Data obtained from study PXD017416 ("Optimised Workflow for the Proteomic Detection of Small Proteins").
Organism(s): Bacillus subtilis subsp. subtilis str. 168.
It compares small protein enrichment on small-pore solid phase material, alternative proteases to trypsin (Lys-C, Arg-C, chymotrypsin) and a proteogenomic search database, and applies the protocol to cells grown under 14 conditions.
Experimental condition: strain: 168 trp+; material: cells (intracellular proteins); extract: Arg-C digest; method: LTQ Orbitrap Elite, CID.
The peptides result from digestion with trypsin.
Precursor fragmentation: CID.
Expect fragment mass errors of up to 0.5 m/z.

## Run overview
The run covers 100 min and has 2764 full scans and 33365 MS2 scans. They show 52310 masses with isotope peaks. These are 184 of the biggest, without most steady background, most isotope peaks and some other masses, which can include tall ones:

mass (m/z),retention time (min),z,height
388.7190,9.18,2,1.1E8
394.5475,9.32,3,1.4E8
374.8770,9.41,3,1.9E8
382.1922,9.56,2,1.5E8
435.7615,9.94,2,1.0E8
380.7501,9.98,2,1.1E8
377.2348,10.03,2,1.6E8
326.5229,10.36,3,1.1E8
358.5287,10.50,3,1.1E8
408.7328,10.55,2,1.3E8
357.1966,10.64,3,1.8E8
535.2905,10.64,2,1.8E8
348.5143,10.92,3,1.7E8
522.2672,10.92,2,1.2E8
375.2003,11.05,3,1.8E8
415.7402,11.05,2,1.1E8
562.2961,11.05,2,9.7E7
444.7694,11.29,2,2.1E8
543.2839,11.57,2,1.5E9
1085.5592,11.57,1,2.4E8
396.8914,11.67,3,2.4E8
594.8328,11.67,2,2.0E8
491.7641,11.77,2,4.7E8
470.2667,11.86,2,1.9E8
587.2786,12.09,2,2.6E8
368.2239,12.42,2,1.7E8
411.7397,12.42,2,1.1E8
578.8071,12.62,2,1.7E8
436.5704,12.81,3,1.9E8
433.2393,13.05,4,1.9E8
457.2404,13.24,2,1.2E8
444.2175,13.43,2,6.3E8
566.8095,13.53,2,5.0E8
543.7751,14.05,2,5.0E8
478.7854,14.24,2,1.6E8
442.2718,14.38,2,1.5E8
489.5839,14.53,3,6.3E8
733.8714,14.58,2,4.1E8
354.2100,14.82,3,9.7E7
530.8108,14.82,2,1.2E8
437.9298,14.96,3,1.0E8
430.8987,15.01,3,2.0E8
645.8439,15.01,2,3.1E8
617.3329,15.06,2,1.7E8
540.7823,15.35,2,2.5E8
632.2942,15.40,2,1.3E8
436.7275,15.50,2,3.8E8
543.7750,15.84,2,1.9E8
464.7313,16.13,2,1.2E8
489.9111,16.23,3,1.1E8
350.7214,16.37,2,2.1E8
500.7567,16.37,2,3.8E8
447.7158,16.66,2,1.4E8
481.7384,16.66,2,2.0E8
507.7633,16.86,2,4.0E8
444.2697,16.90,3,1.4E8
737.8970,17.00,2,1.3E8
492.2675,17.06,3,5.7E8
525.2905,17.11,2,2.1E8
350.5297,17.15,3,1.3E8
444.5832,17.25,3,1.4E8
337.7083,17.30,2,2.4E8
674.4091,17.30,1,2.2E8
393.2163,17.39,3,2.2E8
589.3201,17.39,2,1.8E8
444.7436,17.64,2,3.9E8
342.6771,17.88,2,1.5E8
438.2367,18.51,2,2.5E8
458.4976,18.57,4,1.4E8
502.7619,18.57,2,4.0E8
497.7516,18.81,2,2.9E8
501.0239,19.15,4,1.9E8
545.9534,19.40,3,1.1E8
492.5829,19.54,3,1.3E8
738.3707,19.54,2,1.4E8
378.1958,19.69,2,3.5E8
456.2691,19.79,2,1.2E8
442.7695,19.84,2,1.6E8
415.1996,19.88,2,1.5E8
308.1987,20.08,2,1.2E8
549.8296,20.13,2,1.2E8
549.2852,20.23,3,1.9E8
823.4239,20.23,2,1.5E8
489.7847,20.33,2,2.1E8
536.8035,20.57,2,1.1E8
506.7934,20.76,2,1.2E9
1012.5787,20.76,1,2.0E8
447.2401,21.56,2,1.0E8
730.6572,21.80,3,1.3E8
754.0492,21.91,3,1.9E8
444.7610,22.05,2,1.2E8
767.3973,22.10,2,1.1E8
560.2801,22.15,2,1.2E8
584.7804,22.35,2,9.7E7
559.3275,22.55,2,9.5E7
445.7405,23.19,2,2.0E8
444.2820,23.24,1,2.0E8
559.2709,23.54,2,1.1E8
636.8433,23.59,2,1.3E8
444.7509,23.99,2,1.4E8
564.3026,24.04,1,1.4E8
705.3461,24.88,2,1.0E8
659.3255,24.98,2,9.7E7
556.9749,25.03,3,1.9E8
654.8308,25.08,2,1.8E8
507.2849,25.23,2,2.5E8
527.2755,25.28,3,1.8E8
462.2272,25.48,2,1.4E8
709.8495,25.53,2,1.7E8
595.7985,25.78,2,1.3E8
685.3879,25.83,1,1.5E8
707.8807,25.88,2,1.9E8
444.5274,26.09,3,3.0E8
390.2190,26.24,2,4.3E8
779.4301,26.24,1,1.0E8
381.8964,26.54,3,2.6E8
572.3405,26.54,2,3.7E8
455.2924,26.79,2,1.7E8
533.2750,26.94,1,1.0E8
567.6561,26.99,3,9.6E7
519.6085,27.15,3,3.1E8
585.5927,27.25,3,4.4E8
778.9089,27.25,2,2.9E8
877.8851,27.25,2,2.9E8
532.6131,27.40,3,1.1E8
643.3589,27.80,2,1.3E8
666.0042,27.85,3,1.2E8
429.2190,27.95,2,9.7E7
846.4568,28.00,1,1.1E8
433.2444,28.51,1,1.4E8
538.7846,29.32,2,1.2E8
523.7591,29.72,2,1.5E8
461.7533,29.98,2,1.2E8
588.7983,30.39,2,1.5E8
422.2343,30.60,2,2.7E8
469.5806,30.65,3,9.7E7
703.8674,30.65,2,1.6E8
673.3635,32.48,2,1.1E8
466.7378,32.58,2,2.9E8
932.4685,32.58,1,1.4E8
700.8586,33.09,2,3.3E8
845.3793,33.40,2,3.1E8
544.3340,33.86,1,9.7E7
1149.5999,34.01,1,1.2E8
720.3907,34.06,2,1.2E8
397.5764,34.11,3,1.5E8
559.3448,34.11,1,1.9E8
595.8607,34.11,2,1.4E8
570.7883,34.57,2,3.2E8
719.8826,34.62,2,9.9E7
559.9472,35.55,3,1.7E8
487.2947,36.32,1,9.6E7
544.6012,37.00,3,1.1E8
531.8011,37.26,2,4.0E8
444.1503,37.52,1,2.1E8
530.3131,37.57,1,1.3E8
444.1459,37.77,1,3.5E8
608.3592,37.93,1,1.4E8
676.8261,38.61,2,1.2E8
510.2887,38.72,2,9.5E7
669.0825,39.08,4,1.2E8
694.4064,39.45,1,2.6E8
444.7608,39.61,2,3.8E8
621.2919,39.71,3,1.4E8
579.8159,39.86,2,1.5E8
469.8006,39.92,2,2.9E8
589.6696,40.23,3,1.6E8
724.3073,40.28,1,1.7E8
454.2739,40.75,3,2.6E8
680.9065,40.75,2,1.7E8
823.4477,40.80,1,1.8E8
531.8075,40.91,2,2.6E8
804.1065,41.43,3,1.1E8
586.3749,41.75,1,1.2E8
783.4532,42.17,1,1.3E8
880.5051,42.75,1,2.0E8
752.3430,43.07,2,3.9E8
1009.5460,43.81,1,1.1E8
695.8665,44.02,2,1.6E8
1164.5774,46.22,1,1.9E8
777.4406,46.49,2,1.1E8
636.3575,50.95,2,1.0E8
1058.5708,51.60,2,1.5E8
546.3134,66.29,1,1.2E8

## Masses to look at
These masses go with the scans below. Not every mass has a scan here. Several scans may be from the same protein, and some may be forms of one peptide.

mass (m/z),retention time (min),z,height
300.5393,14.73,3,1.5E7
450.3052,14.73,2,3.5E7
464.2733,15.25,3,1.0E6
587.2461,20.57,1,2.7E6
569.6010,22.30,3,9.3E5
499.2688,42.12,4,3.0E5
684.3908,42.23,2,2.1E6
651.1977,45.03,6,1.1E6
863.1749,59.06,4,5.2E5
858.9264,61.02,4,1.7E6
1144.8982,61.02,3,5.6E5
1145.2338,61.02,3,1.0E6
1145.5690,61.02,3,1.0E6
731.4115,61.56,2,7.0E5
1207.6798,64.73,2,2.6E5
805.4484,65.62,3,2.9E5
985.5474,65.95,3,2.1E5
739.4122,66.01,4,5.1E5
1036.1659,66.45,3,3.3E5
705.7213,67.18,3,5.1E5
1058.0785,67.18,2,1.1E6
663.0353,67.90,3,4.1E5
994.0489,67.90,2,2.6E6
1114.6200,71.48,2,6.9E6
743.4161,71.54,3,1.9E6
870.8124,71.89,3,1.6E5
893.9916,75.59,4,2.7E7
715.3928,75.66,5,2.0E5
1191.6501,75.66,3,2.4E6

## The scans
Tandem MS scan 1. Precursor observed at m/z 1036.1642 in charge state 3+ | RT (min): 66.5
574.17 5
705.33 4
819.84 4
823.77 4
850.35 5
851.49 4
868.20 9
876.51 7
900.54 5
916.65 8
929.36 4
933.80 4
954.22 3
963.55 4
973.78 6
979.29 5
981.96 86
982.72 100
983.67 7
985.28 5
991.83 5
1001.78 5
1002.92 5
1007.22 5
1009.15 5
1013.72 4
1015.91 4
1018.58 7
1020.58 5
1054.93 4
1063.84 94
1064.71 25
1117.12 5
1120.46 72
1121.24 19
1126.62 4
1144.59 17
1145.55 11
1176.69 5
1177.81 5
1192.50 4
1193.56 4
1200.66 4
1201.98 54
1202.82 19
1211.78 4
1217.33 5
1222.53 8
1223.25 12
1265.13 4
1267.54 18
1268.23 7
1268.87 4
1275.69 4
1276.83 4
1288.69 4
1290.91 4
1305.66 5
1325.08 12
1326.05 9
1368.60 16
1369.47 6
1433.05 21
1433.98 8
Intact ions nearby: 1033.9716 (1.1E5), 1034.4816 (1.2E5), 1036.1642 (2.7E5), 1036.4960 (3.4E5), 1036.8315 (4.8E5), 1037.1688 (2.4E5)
Candidate: IEESDMYLYPDLNTFVIFPWTAEKGK, almost certain, 99%
Interpreted peaks: y18++ or y9 1063.84 | y17++ 981.96 | y19++ 1120.46 | y20++ 1201.98 | y24++ 1433.05 | y21++ 1267.54 | b9 1144.59 | y23++ 1368.60 | y22++ 1325.08 | b9 M+1 1145.55 | y10 1176.69 | b6 705.33 | y11 1275.69 | y16++ 933.80 | y11 M+1 1276.83 | b8-H2O 963.55 | b9-H2O 1126.62

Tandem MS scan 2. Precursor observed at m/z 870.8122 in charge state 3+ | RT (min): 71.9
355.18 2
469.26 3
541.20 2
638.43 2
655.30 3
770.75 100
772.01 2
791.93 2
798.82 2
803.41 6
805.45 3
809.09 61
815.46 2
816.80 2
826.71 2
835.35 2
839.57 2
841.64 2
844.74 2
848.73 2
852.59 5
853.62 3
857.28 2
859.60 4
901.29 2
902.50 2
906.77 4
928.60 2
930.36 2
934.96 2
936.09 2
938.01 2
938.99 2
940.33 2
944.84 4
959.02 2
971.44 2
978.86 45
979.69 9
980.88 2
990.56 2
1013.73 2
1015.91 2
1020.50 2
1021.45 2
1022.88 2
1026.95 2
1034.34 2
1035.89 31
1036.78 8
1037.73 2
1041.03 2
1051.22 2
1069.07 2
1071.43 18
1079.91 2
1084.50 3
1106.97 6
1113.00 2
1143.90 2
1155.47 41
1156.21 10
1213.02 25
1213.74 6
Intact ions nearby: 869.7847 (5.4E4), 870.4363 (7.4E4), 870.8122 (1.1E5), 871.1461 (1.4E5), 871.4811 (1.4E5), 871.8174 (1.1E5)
Candidate: SVDPAANPYLALSVLLAAGLDGIKNK, highly likely, 90%
Interpreted peaks: y23+++ or y7-NH3 770.75 | y24+++ 809.09 | y19++ 978.86 | y23++ 1155.47 | y20++ 1035.89 | y12 or y24++ 1213.02 | y21++ 1071.43 | y22++ 1106.97 | y8-H2O 826.71 | y18++ 930.36 | y8 844.74 | b7-NH3 638.43

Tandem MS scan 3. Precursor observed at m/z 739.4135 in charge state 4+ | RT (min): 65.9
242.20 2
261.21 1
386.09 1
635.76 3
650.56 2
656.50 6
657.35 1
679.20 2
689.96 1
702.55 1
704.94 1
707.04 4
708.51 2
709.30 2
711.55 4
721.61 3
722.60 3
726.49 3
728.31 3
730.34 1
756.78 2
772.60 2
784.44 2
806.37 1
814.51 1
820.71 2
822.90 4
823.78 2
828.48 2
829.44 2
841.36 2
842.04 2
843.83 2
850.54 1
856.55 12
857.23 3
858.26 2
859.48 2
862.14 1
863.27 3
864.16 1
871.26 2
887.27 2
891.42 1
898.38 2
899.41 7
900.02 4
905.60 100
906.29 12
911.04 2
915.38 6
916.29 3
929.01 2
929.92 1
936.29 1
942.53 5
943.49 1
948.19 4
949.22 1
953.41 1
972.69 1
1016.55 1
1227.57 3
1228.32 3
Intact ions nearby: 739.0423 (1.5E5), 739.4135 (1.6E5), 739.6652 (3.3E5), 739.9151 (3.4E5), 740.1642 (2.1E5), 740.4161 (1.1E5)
Candidate: LQFTDILGTIKNVEIPVSQLGKALDNK, almost certain, 98%
Interpreted peaks: y25+++ 905.60 | y24+++ 856.55 | y7-NH3 728.31 | y16++ 863.27 | b13++ 722.60 | b2 242.20

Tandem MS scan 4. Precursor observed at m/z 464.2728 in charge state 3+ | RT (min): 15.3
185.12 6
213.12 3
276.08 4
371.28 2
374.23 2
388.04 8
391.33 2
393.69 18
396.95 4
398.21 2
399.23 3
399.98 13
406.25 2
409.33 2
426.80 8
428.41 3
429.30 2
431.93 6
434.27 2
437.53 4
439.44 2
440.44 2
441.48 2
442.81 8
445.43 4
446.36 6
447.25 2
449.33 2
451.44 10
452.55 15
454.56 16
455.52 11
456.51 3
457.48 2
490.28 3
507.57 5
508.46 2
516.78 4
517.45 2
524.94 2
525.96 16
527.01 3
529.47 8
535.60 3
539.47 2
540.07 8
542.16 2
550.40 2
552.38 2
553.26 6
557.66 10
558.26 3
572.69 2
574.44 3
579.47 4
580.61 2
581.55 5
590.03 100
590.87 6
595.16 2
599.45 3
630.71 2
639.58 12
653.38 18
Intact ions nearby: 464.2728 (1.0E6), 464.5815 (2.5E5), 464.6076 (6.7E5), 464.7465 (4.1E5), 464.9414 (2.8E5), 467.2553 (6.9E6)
Candidate: LVKEENVKYIR, almost certain, 99%
Interpreted peaks: y9++ 590.03 | y9+++ 393.69 | y8++ 525.96 | y10++ 639.58 | y3 451.44 | y10+++ 426.80 | a2 185.12 | y4 579.47 | b5 599.45 | b2 213.12

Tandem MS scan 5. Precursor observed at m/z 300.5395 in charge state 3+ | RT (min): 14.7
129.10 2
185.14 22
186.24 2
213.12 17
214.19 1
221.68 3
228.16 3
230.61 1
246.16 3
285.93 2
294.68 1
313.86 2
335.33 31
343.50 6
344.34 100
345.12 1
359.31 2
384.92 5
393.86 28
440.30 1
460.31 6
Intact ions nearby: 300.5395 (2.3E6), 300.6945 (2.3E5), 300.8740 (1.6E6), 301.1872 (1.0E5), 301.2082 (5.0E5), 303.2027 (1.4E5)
Candidate: LVVKTIAR, almost certain, 99%
Interpreted peaks: y6++ 344.34 | y6-H2O++ 335.33 | y7++ 393.86 | a2 185.14 | b2 213.12 | y4 460.31 | y7-H2O++ 384.92 | y2-H2O 228.16 | y2 246.16 | y4-H2O++ 221.68 | b4 440.30

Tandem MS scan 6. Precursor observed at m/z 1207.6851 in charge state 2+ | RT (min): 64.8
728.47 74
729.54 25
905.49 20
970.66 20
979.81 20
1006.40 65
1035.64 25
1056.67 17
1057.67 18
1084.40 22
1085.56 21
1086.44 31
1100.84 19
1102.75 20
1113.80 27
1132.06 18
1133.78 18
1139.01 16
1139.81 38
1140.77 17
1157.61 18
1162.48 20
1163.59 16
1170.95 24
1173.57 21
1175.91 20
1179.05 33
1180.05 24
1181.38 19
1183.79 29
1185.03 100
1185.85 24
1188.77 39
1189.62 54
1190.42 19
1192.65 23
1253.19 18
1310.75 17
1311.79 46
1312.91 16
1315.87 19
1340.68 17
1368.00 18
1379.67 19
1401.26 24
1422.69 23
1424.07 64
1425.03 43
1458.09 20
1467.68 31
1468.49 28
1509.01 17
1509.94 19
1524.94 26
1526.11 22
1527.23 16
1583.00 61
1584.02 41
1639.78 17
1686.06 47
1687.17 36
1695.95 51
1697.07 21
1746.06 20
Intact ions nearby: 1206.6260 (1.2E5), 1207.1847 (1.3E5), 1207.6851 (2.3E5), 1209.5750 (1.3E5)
Candidate: LQFTDILGTIKNVEIPVSQLGK via the M+1 peak, almost certain, 98%
Interpreted peaks: y7 728.47 | y15 1583.00 | y16 1695.95 | b15 1686.06 | y12 1311.79 | y15 M+1 1584.02 | b15 M+1 1687.17 | y11 1183.79 | y7 M+1 729.54 | y16 M+1 1697.07 | b10 1102.75 | y9 970.66 | y12 M+1 1312.91

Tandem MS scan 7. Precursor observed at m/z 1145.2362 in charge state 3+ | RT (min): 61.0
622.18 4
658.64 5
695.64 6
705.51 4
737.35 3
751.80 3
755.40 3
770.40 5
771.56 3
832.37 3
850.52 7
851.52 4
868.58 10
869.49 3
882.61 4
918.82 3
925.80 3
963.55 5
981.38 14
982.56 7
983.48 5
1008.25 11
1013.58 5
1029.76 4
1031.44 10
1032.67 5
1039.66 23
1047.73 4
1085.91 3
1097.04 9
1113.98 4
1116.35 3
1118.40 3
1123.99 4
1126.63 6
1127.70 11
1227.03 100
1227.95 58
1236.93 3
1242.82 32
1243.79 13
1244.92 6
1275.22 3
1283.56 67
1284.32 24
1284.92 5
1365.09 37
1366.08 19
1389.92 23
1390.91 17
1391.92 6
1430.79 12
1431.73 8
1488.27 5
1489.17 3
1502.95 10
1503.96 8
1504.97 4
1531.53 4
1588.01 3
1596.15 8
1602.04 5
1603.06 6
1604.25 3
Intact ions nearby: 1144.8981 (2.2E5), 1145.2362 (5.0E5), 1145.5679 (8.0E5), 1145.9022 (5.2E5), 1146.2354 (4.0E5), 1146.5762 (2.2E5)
Relative to scan 1, the neutral mass is about 327.22 Da heavier. The peaks in common include scan 1's b6. Moved by the same mass, divided by the ion's charge: that scan's y20++ to 1365.09 (y23++ here), y21++ to 1430.79 (y24++ here), y22++ to 1488.27 (y25++ here).
Candidate: IEESDMYLYPDLN[Deamidated]TFVIFPWTAEKGKVAR, more likely than not, 75%
Interpreted peaks: y21++ 1227.03 | y22++ 1283.56 | y23++ 1365.09 | y11 1242.82 | y18++ 1039.66 | y12 1389.92 | y12 M+1 1390.91 | y11 M+1 1243.79 | y24++ 1430.79 | y10-H2O 1127.70 | y13 1502.95 | b7 868.58 | y13 M+1 1503.96 | b9-H2O 1126.63 | y14 M+1 1603.06 | y12++ 695.64 | y6 658.64 | y14 1602.04 | b8-H2O 963.55 | y25++ 1488.27 | b6 705.51 | y16++ 925.80 | b7 M+1 869.49

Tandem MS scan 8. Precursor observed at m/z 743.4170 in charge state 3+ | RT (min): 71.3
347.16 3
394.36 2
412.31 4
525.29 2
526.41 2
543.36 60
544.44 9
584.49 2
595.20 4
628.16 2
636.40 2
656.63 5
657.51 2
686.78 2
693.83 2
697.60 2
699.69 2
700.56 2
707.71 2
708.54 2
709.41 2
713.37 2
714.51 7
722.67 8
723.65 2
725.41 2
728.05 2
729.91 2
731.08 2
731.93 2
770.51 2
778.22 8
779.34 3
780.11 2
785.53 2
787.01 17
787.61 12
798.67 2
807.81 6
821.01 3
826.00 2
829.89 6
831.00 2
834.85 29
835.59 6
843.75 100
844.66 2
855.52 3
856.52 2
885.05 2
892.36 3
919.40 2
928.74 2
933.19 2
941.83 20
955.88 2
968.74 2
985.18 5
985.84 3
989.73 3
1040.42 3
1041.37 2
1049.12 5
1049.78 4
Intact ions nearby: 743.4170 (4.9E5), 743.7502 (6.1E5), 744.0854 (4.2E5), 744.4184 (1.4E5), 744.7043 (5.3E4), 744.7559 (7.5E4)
Candidate: LQFTDILGTIKNVEIPVSQL, highly likely, 90%
Interpreted peaks: b15++ 843.75 | y5 543.36 | b15-H2O++ 834.85 | b17++ 941.83 | b14++ 787.01 | y5 M+1 544.44 | b14-H2O++ 778.22 | b13++ 722.67 | y6 656.63 | y3 347.16 | b9 989.73 | b16++ 892.36 | y13++ 699.69 | y5-NH3 526.41 | y6 M+1 657.51

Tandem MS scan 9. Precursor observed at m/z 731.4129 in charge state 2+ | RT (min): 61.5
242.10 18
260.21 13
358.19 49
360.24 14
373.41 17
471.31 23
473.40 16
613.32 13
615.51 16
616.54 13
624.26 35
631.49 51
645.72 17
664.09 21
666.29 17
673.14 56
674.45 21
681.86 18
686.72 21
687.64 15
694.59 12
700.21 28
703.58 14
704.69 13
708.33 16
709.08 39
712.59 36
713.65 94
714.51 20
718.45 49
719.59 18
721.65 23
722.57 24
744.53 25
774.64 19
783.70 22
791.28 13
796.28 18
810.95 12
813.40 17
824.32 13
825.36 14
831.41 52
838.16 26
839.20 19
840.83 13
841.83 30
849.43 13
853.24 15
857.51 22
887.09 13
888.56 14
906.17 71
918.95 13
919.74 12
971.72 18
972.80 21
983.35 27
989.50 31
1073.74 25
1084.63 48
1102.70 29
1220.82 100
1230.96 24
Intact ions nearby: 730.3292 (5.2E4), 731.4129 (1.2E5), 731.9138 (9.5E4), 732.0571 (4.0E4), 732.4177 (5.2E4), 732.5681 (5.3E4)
Candidate: LQFTDILGTIKNV, almost certain, 99%
Interpreted peaks: y11 1220.82 | b12++ 673.14 | b7 831.41 | y6 631.49 | b6 718.45 | b10-H2O 1084.63 | b9 989.50 | b10 1102.70 | y7 744.53 | y10 1073.74 | prec-H2O++ 722.57 | b11 1230.96 | y8 857.51 | y9 972.80 | b2 242.10 | b9-H2O 971.72 | b6 M+1 719.59 | b7-H2O 813.40 | y4 or b4-NH3 473.40 | y3 360.24 | b8 888.56

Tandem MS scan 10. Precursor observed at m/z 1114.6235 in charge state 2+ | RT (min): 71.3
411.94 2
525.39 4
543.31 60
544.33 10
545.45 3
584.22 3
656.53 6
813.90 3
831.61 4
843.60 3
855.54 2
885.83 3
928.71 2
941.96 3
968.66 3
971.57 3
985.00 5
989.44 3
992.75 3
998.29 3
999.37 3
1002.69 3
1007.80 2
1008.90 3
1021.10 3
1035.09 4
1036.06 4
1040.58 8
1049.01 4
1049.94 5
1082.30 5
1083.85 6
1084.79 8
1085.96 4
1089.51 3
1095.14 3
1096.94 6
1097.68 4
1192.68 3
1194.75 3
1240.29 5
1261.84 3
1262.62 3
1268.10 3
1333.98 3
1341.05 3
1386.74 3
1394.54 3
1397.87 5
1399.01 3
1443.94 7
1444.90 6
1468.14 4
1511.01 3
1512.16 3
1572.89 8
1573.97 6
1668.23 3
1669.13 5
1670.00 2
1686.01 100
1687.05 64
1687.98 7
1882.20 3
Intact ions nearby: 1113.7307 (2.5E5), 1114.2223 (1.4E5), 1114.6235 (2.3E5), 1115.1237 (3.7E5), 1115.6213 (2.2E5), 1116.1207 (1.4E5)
Same neutral mass as scan 8, at another charge and at about the same time. Shared peaks include scan 8's b9, y5 and y6.
Candidate: LQFTDILGTIKNVEIPVSQL, almost certain, 99%
Interpreted peaks: b15 1686.01 | b15 M+1 1687.05 | y5 543.31 | y5 M+1 544.33 | b14 1572.89 | b10-H2O 1084.79 | b13 1443.94 | b13 M+1 1444.90 | y6 656.53 | b14 M+1 1573.97 | y13 1397.87 | y5-H2O 525.39 | b10-H2O M+1 1085.96 | b7 831.61 | b17 1882.20 | y14 M+1 1512.16 | y14 1511.01 | b9-H2O 971.57 | b9 989.44 | y13 M+1 1399.01

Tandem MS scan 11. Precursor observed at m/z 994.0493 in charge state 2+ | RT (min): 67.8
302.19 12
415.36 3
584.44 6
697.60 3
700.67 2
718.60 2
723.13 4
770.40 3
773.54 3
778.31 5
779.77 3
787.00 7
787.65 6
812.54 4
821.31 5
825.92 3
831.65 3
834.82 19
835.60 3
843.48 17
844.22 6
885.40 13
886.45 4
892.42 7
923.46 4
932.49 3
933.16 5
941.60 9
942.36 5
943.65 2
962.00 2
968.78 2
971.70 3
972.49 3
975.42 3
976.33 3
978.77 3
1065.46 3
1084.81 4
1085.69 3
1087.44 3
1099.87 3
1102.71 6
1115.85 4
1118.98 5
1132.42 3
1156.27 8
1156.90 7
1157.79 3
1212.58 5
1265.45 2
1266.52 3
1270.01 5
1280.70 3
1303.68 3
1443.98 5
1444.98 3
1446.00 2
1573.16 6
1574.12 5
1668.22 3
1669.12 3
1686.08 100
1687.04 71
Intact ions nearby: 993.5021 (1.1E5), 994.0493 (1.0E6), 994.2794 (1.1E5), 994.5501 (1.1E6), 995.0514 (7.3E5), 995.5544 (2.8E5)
Compared with scan 8, this peptide measures about 241.15 Da lighter. The peaks in common include that scan's b15++ and b17++. Shifted by that mass: that scan's y5 to 302.19 (y3 here), y6 to 415.36 (y4 here).
Candidate: LQFTDILGTIKNVEIPVS, almost certain, 99%
Interpreted peaks: b15 1686.08 | b15 M+1 1687.04 | b15-H2O++ 834.82 | b15++ 843.48 | y8 885.40 | y3 302.19 | b17++ 941.60 | y11 1156.90 | b10 1102.71 | b14 1573.16 | y12 1270.01 | b13 1443.98 | b14 M+1 1574.12 | b10-H2O 1084.81 | y8 M+1 886.45 | b13 M+1 1444.98 | b9-NH3 972.49 | b7 831.65 | y11 M+1 1157.79 | b9-H2O 971.70 | y4 415.36 | y10 1099.87 | b6-H2O 700.67 | b6 718.60

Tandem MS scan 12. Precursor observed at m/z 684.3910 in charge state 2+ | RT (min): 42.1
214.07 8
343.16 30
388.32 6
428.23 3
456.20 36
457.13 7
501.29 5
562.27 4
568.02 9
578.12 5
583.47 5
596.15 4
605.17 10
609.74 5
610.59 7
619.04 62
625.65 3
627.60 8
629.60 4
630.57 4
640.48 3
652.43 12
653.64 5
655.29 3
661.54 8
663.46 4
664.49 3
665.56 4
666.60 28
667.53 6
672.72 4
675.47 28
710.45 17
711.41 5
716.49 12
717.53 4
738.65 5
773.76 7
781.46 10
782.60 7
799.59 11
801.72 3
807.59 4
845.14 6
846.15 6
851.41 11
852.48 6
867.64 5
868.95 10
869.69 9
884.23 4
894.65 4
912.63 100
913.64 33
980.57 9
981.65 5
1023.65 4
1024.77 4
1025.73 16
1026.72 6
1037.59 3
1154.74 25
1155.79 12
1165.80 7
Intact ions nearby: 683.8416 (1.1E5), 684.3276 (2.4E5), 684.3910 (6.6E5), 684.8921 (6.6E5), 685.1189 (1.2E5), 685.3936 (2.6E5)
Candidate: NVEIPVSQLGKAL, almost certain, 99%
Interpreted peaks: y9 912.63 | b12++ 619.04 | b4 456.20 | y9 M+1 913.64 | b3 343.16 | prec-H2O++ 675.47 | y11 1154.74 | y10 1025.73 | b6 652.43 | y7 716.49 | y11 M+1 1155.79 | b9 980.57 | y12++ 627.60 | b2 214.07 | b11 1165.80 | b4 M+1 457.13 | y10 M+1 1026.72 | y4 388.32 | b8 867.64 | y5 501.29 | b9 M+1 981.65 | y9-H2O 894.65 | y6 629.60 | y7 M+1 717.53 | b10 1037.59 | a4 428.23

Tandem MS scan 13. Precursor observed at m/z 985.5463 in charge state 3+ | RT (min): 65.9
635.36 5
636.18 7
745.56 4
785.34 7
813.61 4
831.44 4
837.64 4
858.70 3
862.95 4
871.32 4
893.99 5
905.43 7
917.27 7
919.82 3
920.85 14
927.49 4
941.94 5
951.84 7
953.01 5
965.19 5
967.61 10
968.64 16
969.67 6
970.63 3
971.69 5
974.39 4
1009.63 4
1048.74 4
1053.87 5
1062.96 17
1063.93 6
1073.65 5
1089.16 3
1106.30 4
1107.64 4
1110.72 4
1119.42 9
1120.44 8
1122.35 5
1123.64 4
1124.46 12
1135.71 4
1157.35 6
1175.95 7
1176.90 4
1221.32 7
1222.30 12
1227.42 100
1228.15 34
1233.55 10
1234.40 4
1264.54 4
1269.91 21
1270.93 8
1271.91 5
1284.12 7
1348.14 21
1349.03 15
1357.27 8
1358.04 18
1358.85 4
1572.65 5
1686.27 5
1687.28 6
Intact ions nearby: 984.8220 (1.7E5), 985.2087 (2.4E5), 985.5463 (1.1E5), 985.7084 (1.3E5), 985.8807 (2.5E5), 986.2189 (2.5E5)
Against scan 8, this peptide measures about 726.39 Da heavier. Moved by the same mass, divided by the ion's charge: scan 8's y3 to 1073.65 (y10 here), y5 to 1269.91 (y12 here), y13++ to 1062.96 (y20++ here).
Candidate: LQFTDILGTIKNVEIPVSQLGKALDNK, almost certain, 99%
Interpreted peaks: y12 1269.91 | b25++ or y25-H2O++ 1348.14 | y20++ 1062.96 | y9-H2O 968.64 | y23++ or b23++ 1233.55 | y21++ 1119.42 | y12 M+1 1270.93 | y25++ 1357.27 | y22++ 1175.95 | y9-H2O M+1 969.67 | y10 1073.65 | b7 831.44 | y7 745.56 | y16++ 862.95 | y8 858.70

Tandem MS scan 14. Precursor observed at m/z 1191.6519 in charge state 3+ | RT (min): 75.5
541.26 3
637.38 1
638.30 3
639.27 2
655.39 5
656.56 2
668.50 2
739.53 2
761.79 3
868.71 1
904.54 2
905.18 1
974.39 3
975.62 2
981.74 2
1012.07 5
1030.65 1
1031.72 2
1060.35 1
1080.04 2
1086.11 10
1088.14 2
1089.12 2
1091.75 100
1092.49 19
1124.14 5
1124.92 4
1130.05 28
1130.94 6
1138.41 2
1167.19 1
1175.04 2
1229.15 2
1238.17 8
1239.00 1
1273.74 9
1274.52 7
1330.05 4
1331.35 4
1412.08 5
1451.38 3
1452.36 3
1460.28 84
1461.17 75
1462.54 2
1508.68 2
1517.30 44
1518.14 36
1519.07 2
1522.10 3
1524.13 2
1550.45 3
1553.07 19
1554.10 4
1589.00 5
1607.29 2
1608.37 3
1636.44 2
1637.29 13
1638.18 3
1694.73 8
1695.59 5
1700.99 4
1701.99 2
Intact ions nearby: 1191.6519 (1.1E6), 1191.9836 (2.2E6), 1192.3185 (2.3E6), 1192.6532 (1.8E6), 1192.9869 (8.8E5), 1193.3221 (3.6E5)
Compared with scan 2, the neutral mass is about 962.52 Da heavier. Moved by the same mass, divided by the ion's charge: scan 2's y19++ to 1460.28 (y28++ here), y20++ to 1517.30 (y29++ here), y23++ to 1636.44 (y32++ here), y24+++ to 1130.05 (y33+++ here).
Candidate: SVDPAANPYLALSVLLAAGLDGIKNKLEAPAPIDR, highly likely, 90%
Interpreted peaks: y32+++ or y10-H2O 1091.75 | y28++ 1460.28 | y29++ 1517.30 | y33+++ 1130.05 | y10-NH3 1092.49 | y15 1637.29 | y25++ 1273.74 | b7 655.39 | y26++ 1330.05 | y14++ 761.79 | b7-NH3 638.30 | y14 1522.10 | b6 541.26 | y15 M+1 1638.18 | y32++ 1636.44 | y21++ 1088.14 | y7 739.53 | y20++ 1031.72 | b7 M+1 656.56 | b7-NH3 M+1 639.27

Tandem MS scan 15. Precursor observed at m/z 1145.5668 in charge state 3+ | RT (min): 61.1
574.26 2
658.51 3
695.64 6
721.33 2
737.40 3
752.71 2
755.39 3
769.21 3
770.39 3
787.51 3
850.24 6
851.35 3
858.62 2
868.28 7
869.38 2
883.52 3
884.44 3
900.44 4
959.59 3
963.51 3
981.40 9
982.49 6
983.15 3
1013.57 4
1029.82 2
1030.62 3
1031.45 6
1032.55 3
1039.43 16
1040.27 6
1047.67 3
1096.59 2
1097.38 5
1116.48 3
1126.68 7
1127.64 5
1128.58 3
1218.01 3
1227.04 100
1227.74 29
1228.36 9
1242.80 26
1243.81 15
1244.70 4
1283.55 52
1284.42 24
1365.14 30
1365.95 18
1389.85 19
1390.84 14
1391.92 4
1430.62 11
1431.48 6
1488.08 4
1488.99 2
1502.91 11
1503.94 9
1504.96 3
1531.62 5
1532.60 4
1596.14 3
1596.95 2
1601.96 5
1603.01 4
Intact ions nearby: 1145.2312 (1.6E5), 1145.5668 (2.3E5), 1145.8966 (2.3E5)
Candidate: IEESDMYLYPDLN[Deamidated]TFVIFPWTAEKGKVAR via the M+1 peak, highly likely, 90%
Interpreted peaks: y21++ 1227.04 | y22++ 1283.55 | y23++ 1365.14 | y11 1242.80 | y12 1389.85 | y18++ 1039.43 | y11 M+1 1243.81 | y12 M+1 1390.84 | y24++ 1430.62 | y13 1502.91 | b8 981.40 | y13 M+1 1503.94 | b8 M+1 982.49 | y14 1601.96 | y19++ 1097.38 | y14 M+1 1603.01 | b8-H2O 963.51 | y17++ 983.15 | y6 658.51 | y9 959.59 | y7 787.51 | y8 858.62 | b5 574.26 | b18++ 1096.59

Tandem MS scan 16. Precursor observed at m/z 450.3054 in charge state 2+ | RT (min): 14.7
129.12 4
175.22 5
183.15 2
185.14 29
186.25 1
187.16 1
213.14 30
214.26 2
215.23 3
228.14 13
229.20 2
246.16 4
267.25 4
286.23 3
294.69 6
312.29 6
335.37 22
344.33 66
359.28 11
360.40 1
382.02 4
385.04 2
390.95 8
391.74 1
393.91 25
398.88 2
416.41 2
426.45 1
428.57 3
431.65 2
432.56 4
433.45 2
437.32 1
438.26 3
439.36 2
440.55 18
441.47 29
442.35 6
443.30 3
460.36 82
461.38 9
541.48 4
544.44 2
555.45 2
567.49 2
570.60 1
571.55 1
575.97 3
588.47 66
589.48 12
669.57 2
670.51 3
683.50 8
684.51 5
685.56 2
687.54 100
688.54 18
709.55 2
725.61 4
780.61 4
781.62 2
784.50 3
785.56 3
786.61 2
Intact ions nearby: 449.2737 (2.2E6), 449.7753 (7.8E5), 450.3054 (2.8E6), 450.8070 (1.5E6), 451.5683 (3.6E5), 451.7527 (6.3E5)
Same neutral mass as scan 5, in a different charge state and at about the same time. The peaks in common include scan 5's b2, b4, y2, y4, y6++ and y7++.
Candidate: LVVKTIAR, almost certain, 99%
Interpreted peaks: y6 687.54 | y4 460.36 | y6++ 344.33 | y5 588.47 | b2 213.14 | a2 185.14 | prec-H2O++ 441.47 | y7++ 393.91 | y6-H2O++ 335.37 | y6 M+1 688.54 | b4 440.55 | y2-H2O 228.14 | y5 M+1 589.48 | y3 359.28 | y4 M+1 461.38 | b3 312.29 | y1 175.22 | b5 541.48 | y2 246.16 | b7 725.61 | y6-NH3 670.51 | y6-H2O 669.57 | y3 M+1 360.40

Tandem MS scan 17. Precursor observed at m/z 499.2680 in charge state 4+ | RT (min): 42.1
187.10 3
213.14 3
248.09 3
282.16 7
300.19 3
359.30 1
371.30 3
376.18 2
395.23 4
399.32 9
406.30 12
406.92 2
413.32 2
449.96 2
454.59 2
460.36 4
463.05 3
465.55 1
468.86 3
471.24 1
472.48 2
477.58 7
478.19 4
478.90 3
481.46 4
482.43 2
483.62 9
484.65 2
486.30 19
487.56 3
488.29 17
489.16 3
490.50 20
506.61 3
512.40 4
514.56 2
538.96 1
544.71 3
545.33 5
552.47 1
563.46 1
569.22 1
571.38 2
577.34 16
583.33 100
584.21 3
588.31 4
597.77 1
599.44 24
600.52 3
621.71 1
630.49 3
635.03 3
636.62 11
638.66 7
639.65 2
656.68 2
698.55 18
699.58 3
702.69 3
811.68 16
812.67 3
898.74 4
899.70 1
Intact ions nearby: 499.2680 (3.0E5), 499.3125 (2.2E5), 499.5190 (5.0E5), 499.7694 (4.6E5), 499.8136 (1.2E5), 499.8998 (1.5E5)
Candidate: SC[Carbamidomethyl]DDIQTFKLVVKTIAR, highly likely, 90%
Interpreted peaks: y15+++ 583.33 | y16+++ 636.62 | y11++ 638.66 | b4 478.19 | y4 460.36 | b2 248.09 | y12++ 702.69

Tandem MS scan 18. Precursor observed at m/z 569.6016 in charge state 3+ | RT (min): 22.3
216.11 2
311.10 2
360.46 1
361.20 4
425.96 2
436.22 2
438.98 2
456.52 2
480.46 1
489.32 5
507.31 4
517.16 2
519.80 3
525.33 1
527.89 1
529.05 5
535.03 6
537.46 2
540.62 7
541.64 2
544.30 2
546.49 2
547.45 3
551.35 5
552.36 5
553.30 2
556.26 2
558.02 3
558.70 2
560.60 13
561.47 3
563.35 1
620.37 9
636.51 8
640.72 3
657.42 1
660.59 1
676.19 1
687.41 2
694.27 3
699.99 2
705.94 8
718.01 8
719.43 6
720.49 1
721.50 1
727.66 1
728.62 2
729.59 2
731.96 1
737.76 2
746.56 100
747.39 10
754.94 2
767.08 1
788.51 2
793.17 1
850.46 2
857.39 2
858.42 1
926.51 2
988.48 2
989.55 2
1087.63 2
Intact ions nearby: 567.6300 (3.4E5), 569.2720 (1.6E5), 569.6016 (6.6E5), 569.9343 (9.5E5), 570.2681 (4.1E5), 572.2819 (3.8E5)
Candidate: SKGYEEYMVMKGER, almost certain, 99%
Interpreted peaks: y12++ 746.56 | y5 620.37 | y11++ 718.01 | y10++ 636.51 | y6 719.43 | y4 489.32 | y3 361.20 | y8++ 507.31 | b6 694.27 | b2 216.11 | y7++ 425.96 | y7 850.46 | y6 M+1 720.49

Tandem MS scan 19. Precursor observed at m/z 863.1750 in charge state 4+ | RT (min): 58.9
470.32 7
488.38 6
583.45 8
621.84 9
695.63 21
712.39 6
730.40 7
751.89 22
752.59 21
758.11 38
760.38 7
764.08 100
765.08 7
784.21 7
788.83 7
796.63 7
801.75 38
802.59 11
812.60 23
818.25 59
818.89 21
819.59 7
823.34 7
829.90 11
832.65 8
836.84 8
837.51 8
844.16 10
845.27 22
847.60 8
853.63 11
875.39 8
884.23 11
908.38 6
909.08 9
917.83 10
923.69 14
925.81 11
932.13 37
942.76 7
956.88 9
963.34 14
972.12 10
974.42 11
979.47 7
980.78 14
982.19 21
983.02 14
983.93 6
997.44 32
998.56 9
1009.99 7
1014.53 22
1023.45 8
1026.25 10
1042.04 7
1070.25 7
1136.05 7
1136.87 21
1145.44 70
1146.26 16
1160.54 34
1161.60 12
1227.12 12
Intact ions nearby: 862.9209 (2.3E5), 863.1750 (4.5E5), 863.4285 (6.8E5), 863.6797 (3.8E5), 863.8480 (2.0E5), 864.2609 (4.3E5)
Candidate: IEESDM[Oxidation]YLYPDLN[Deamidated]TFVIFPWTAEKGKVAR, highly likely, 85%
Interpreted peaks: y20+++ 764.08 | y10 or y20++ 1145.44 | y14++ 801.75 | b9 1160.54 | b8 997.44 | y12++ 695.63 | y21++ 1227.12 | b9 M+1 1161.60 | y16++ 925.81 | b7 884.23 | b8 M+1 998.56 | y11++ 621.84 | y15++ 875.39 | b8-H2O 979.47

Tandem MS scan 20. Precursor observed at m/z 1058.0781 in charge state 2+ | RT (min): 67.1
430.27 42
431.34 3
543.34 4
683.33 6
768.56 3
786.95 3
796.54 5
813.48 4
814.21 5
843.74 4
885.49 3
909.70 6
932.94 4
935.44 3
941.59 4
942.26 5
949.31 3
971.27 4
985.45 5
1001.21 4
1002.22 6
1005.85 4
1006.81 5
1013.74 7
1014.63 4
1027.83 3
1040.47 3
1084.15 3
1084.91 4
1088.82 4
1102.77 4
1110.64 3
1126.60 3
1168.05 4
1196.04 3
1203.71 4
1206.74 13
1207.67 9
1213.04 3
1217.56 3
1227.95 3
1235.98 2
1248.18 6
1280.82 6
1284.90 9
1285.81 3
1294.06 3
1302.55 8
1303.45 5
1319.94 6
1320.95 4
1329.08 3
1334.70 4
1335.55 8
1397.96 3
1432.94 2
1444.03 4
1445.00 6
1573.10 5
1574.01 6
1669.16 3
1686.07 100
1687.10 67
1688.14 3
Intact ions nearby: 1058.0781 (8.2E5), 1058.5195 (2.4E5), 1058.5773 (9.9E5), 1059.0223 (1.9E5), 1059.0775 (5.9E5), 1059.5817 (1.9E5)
Compared with scan 10, the neutral mass is about 113.09 Da lighter. The peaks in common include that scan's b13, b14 and b15. Shifted by that mass: scan 10's y5 to 430.27 (y4 here), y6 to 543.34 (y5 here), y13 to 1284.90 (y12 here), y14 to 1397.96 (y13 here).
Candidate: LQFTDILGTIKNVEIPVSQ, almost certain, 99%
Interpreted peaks: b15 1686.07 | b15 M+1 1687.10 | y4 430.27 | y12 1284.90 | y9 1013.74 | b14 1573.10 | b13 1444.03 | y5 543.34 | y9 M+1 1014.63 | b10 1102.77 | y8 885.49 | b15-NH3 1669.16 | y4 M+1 431.34 | y11 1227.95 | y13 1397.96 | y12 M+1 1285.81

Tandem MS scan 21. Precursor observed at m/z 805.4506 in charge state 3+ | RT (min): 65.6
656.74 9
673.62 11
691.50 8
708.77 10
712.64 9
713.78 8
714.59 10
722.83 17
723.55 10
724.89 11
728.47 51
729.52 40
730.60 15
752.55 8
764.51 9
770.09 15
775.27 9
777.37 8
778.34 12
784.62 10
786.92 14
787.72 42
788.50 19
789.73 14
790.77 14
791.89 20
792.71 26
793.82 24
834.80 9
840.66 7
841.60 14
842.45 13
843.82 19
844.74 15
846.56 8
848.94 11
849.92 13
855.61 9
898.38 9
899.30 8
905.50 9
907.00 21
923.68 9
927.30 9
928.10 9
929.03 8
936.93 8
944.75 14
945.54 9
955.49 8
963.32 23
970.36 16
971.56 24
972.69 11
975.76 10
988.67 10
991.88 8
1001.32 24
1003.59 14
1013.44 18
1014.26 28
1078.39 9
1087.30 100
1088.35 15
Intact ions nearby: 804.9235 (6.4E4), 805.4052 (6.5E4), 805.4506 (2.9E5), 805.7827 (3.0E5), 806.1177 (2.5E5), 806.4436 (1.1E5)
Relative to scan 13, the neutral mass is about 540.29 Da lighter. Shifted by that mass, divided by the ion's charge: scan 13's y20++ to 792.71 (y15++ here), y22++ to 905.50 (y17++ here), y25++ to 1087.30 (y20++ here).
Candidate: LQFTDILGTIKN[Deamidated]VEIPVSQLGK, more likely than not, 65%; alternatively LQFTDILGTIKNVEIPVSQ[Deamidated]LGK, less likely, 25%
Interpreted peaks under the best match: y20++ 1087.30 | y7 728.47 | b14++ 787.72 | y15++ 792.71 | y18++ 963.32 | y8 841.60 | b12++ 673.62 | y17++ 905.50

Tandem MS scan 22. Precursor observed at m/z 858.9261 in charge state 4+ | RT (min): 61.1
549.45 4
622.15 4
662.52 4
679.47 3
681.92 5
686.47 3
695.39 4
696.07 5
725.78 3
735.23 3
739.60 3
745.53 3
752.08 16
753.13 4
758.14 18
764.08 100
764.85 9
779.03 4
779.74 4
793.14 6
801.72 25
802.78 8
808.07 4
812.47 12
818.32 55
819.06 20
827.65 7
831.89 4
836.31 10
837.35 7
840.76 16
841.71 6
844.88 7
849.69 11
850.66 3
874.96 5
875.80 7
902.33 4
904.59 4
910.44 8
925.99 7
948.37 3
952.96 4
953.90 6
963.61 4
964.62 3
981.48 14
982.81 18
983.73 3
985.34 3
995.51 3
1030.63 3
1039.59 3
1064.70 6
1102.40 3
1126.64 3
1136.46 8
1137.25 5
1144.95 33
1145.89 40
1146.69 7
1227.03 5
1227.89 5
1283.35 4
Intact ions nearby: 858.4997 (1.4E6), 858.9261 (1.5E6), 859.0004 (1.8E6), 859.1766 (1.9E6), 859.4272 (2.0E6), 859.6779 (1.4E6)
Against scan 19, this peptide measures about 17.00 Da lighter. Recurring here: that scan's y14++, y20+++ and y21++.
Candidate: IEESDMYLYPDLNTFVIFPWTAEKGKVAR, almost certain, 99%
Interpreted peaks: y20+++ 764.08 | y21+++ 818.32 | y10 1145.89 | b19++ 1144.95 | y14++ 801.72 | y20-H2O+++ 758.14 | y17++ 982.81 | y8-H2O 840.76 | y13++ 752.08 | b8 981.48 | y21-H2O+++ 812.47 | y10 M+1 1146.69 | y21++ 1227.03 | y22++ 1283.35 | b8-H2O 963.61 | b9-H2O 1126.64 | b8-H2O M+1 964.62

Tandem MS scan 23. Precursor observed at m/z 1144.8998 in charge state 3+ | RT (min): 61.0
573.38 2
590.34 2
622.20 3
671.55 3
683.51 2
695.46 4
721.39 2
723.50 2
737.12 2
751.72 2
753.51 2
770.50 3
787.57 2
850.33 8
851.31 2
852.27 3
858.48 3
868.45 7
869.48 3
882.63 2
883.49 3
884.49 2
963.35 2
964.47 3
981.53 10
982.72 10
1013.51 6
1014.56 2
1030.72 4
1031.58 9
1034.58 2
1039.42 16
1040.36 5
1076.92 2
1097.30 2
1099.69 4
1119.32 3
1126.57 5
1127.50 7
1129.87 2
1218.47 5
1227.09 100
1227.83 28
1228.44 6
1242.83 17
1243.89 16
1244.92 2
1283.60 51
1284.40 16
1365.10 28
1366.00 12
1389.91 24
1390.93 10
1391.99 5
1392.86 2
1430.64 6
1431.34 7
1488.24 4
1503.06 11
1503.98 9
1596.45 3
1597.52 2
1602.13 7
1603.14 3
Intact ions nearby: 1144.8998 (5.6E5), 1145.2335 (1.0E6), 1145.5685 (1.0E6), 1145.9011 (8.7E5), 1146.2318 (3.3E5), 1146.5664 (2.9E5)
Same neutral mass as scan 22, at another charge and at about the same time. Recurring here: that scan's b8, y17++, y21++ and y22++.
Candidate: IEESDMYLYPDLNTFVIFPWTAEKGKVAR, almost certain, 99%
Interpreted peaks: y21++ 1227.09 | y22++ 1283.60 | y23++ 1365.10 | y12 1389.91 | y11 1242.83 | y11 M+1 1243.89 | y18++ 1039.42 | y13 1503.06 | y12 M+1 1390.93 | y17++ 982.72 | b8 981.53 | y13 M+1 1503.98 | b7 868.45 | y14 1602.13 | b9-H2O 1126.57 | y14 M+1 1603.14 | b7 M+1 869.48 | y7 787.57

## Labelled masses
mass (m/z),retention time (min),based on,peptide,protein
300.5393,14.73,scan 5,LVVKTIAR,glnA
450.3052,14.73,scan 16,LVVKTIAR,glnA
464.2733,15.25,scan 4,LVKEENVKYIR,glnA
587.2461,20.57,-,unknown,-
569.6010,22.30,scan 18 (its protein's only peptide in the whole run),SKGYEEYMVMKGER,queC (rests on one peptide)
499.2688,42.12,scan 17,SC[Carbamidomethyl]DDIQTFKLVVKTIAR,glnA
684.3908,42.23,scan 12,NVEIPVSQLGKAL,glnA
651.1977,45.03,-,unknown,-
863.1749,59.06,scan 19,IEESDM[Oxidation]YLYPDLN[Deamidated]TFVIFPWTAEKGKVAR,glnA
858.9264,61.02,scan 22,IEESDMYLYPDLNTFVIFPWTAEKGKVAR,glnA
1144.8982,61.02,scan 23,IEESDMYLYPDLNTFVIFPWTAEKGKVAR,glnA
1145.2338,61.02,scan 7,IEESDMYLYPDLN[Deamidated]TFVIFPWTAEKGKVAR (uncertain),"glnA, if the peptide is right"
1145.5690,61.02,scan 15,IEESDMYLYPDLN[Deamidated]TFVIFPWTAEKGKVAR via the M+1 peak,glnA
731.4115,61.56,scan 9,LQFTDILGTIKNV,glnA
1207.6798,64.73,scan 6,LQFTDILGTIKNVEIPVSQLGK via the M+1 peak,glnA
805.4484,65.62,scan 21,LQFTDILGTIKN[Deamidated]VEIPVSQLGK (site uncertain),glnA
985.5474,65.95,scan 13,LQFTDILGTIKNVEIPVSQLGKALDNK,glnA
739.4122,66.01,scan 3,LQFTDILGTIKNVEIPVSQLGKALDNK,glnA
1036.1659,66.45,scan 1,IEESDMYLYPDLNTFVIFPWTAEKGK,glnA
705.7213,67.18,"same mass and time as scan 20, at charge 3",LQFTDILGTIKNVEIPVSQ,glnA
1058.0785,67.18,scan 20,LQFTDILGTIKNVEIPVSQ,glnA
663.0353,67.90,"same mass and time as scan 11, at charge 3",LQFTDILGTIKNVEIPVS,glnA
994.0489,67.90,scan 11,LQFTDILGTIKNVEIPVS,glnA
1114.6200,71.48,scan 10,LQFTDILGTIKNVEIPVSQL,glnA
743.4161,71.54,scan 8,LQFTDILGTIKNVEIPVSQL,glnA
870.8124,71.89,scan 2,SVDPAANPYLALSVLLAAGLDGIKNK,glnA
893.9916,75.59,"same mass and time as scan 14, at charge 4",SVDPAANPYLALSVLLAAGLDGIKNKLEAPAPIDR,glnA
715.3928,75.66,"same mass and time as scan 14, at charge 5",SVDPAANPYLALSVLLAAGLDGIKNKLEAPAPIDR,glnA
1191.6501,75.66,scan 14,SVDPAANPYLALSVLLAAGLDGIKNKLEAPAPIDR,glnA

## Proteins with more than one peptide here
- Scans 1, 2, 3, 4, 5, 6, 8, 9, 10, 11, 12, 13, 14, 15, 16, 17, 19, 20, 21, 22 and 23: 14 peptides of Glutamine synthetase (glnA, P12425). These scans cover residues 12-49, 63-91, 207-223 and 336-370 of its 444 residues. Scan 7 may belong here too.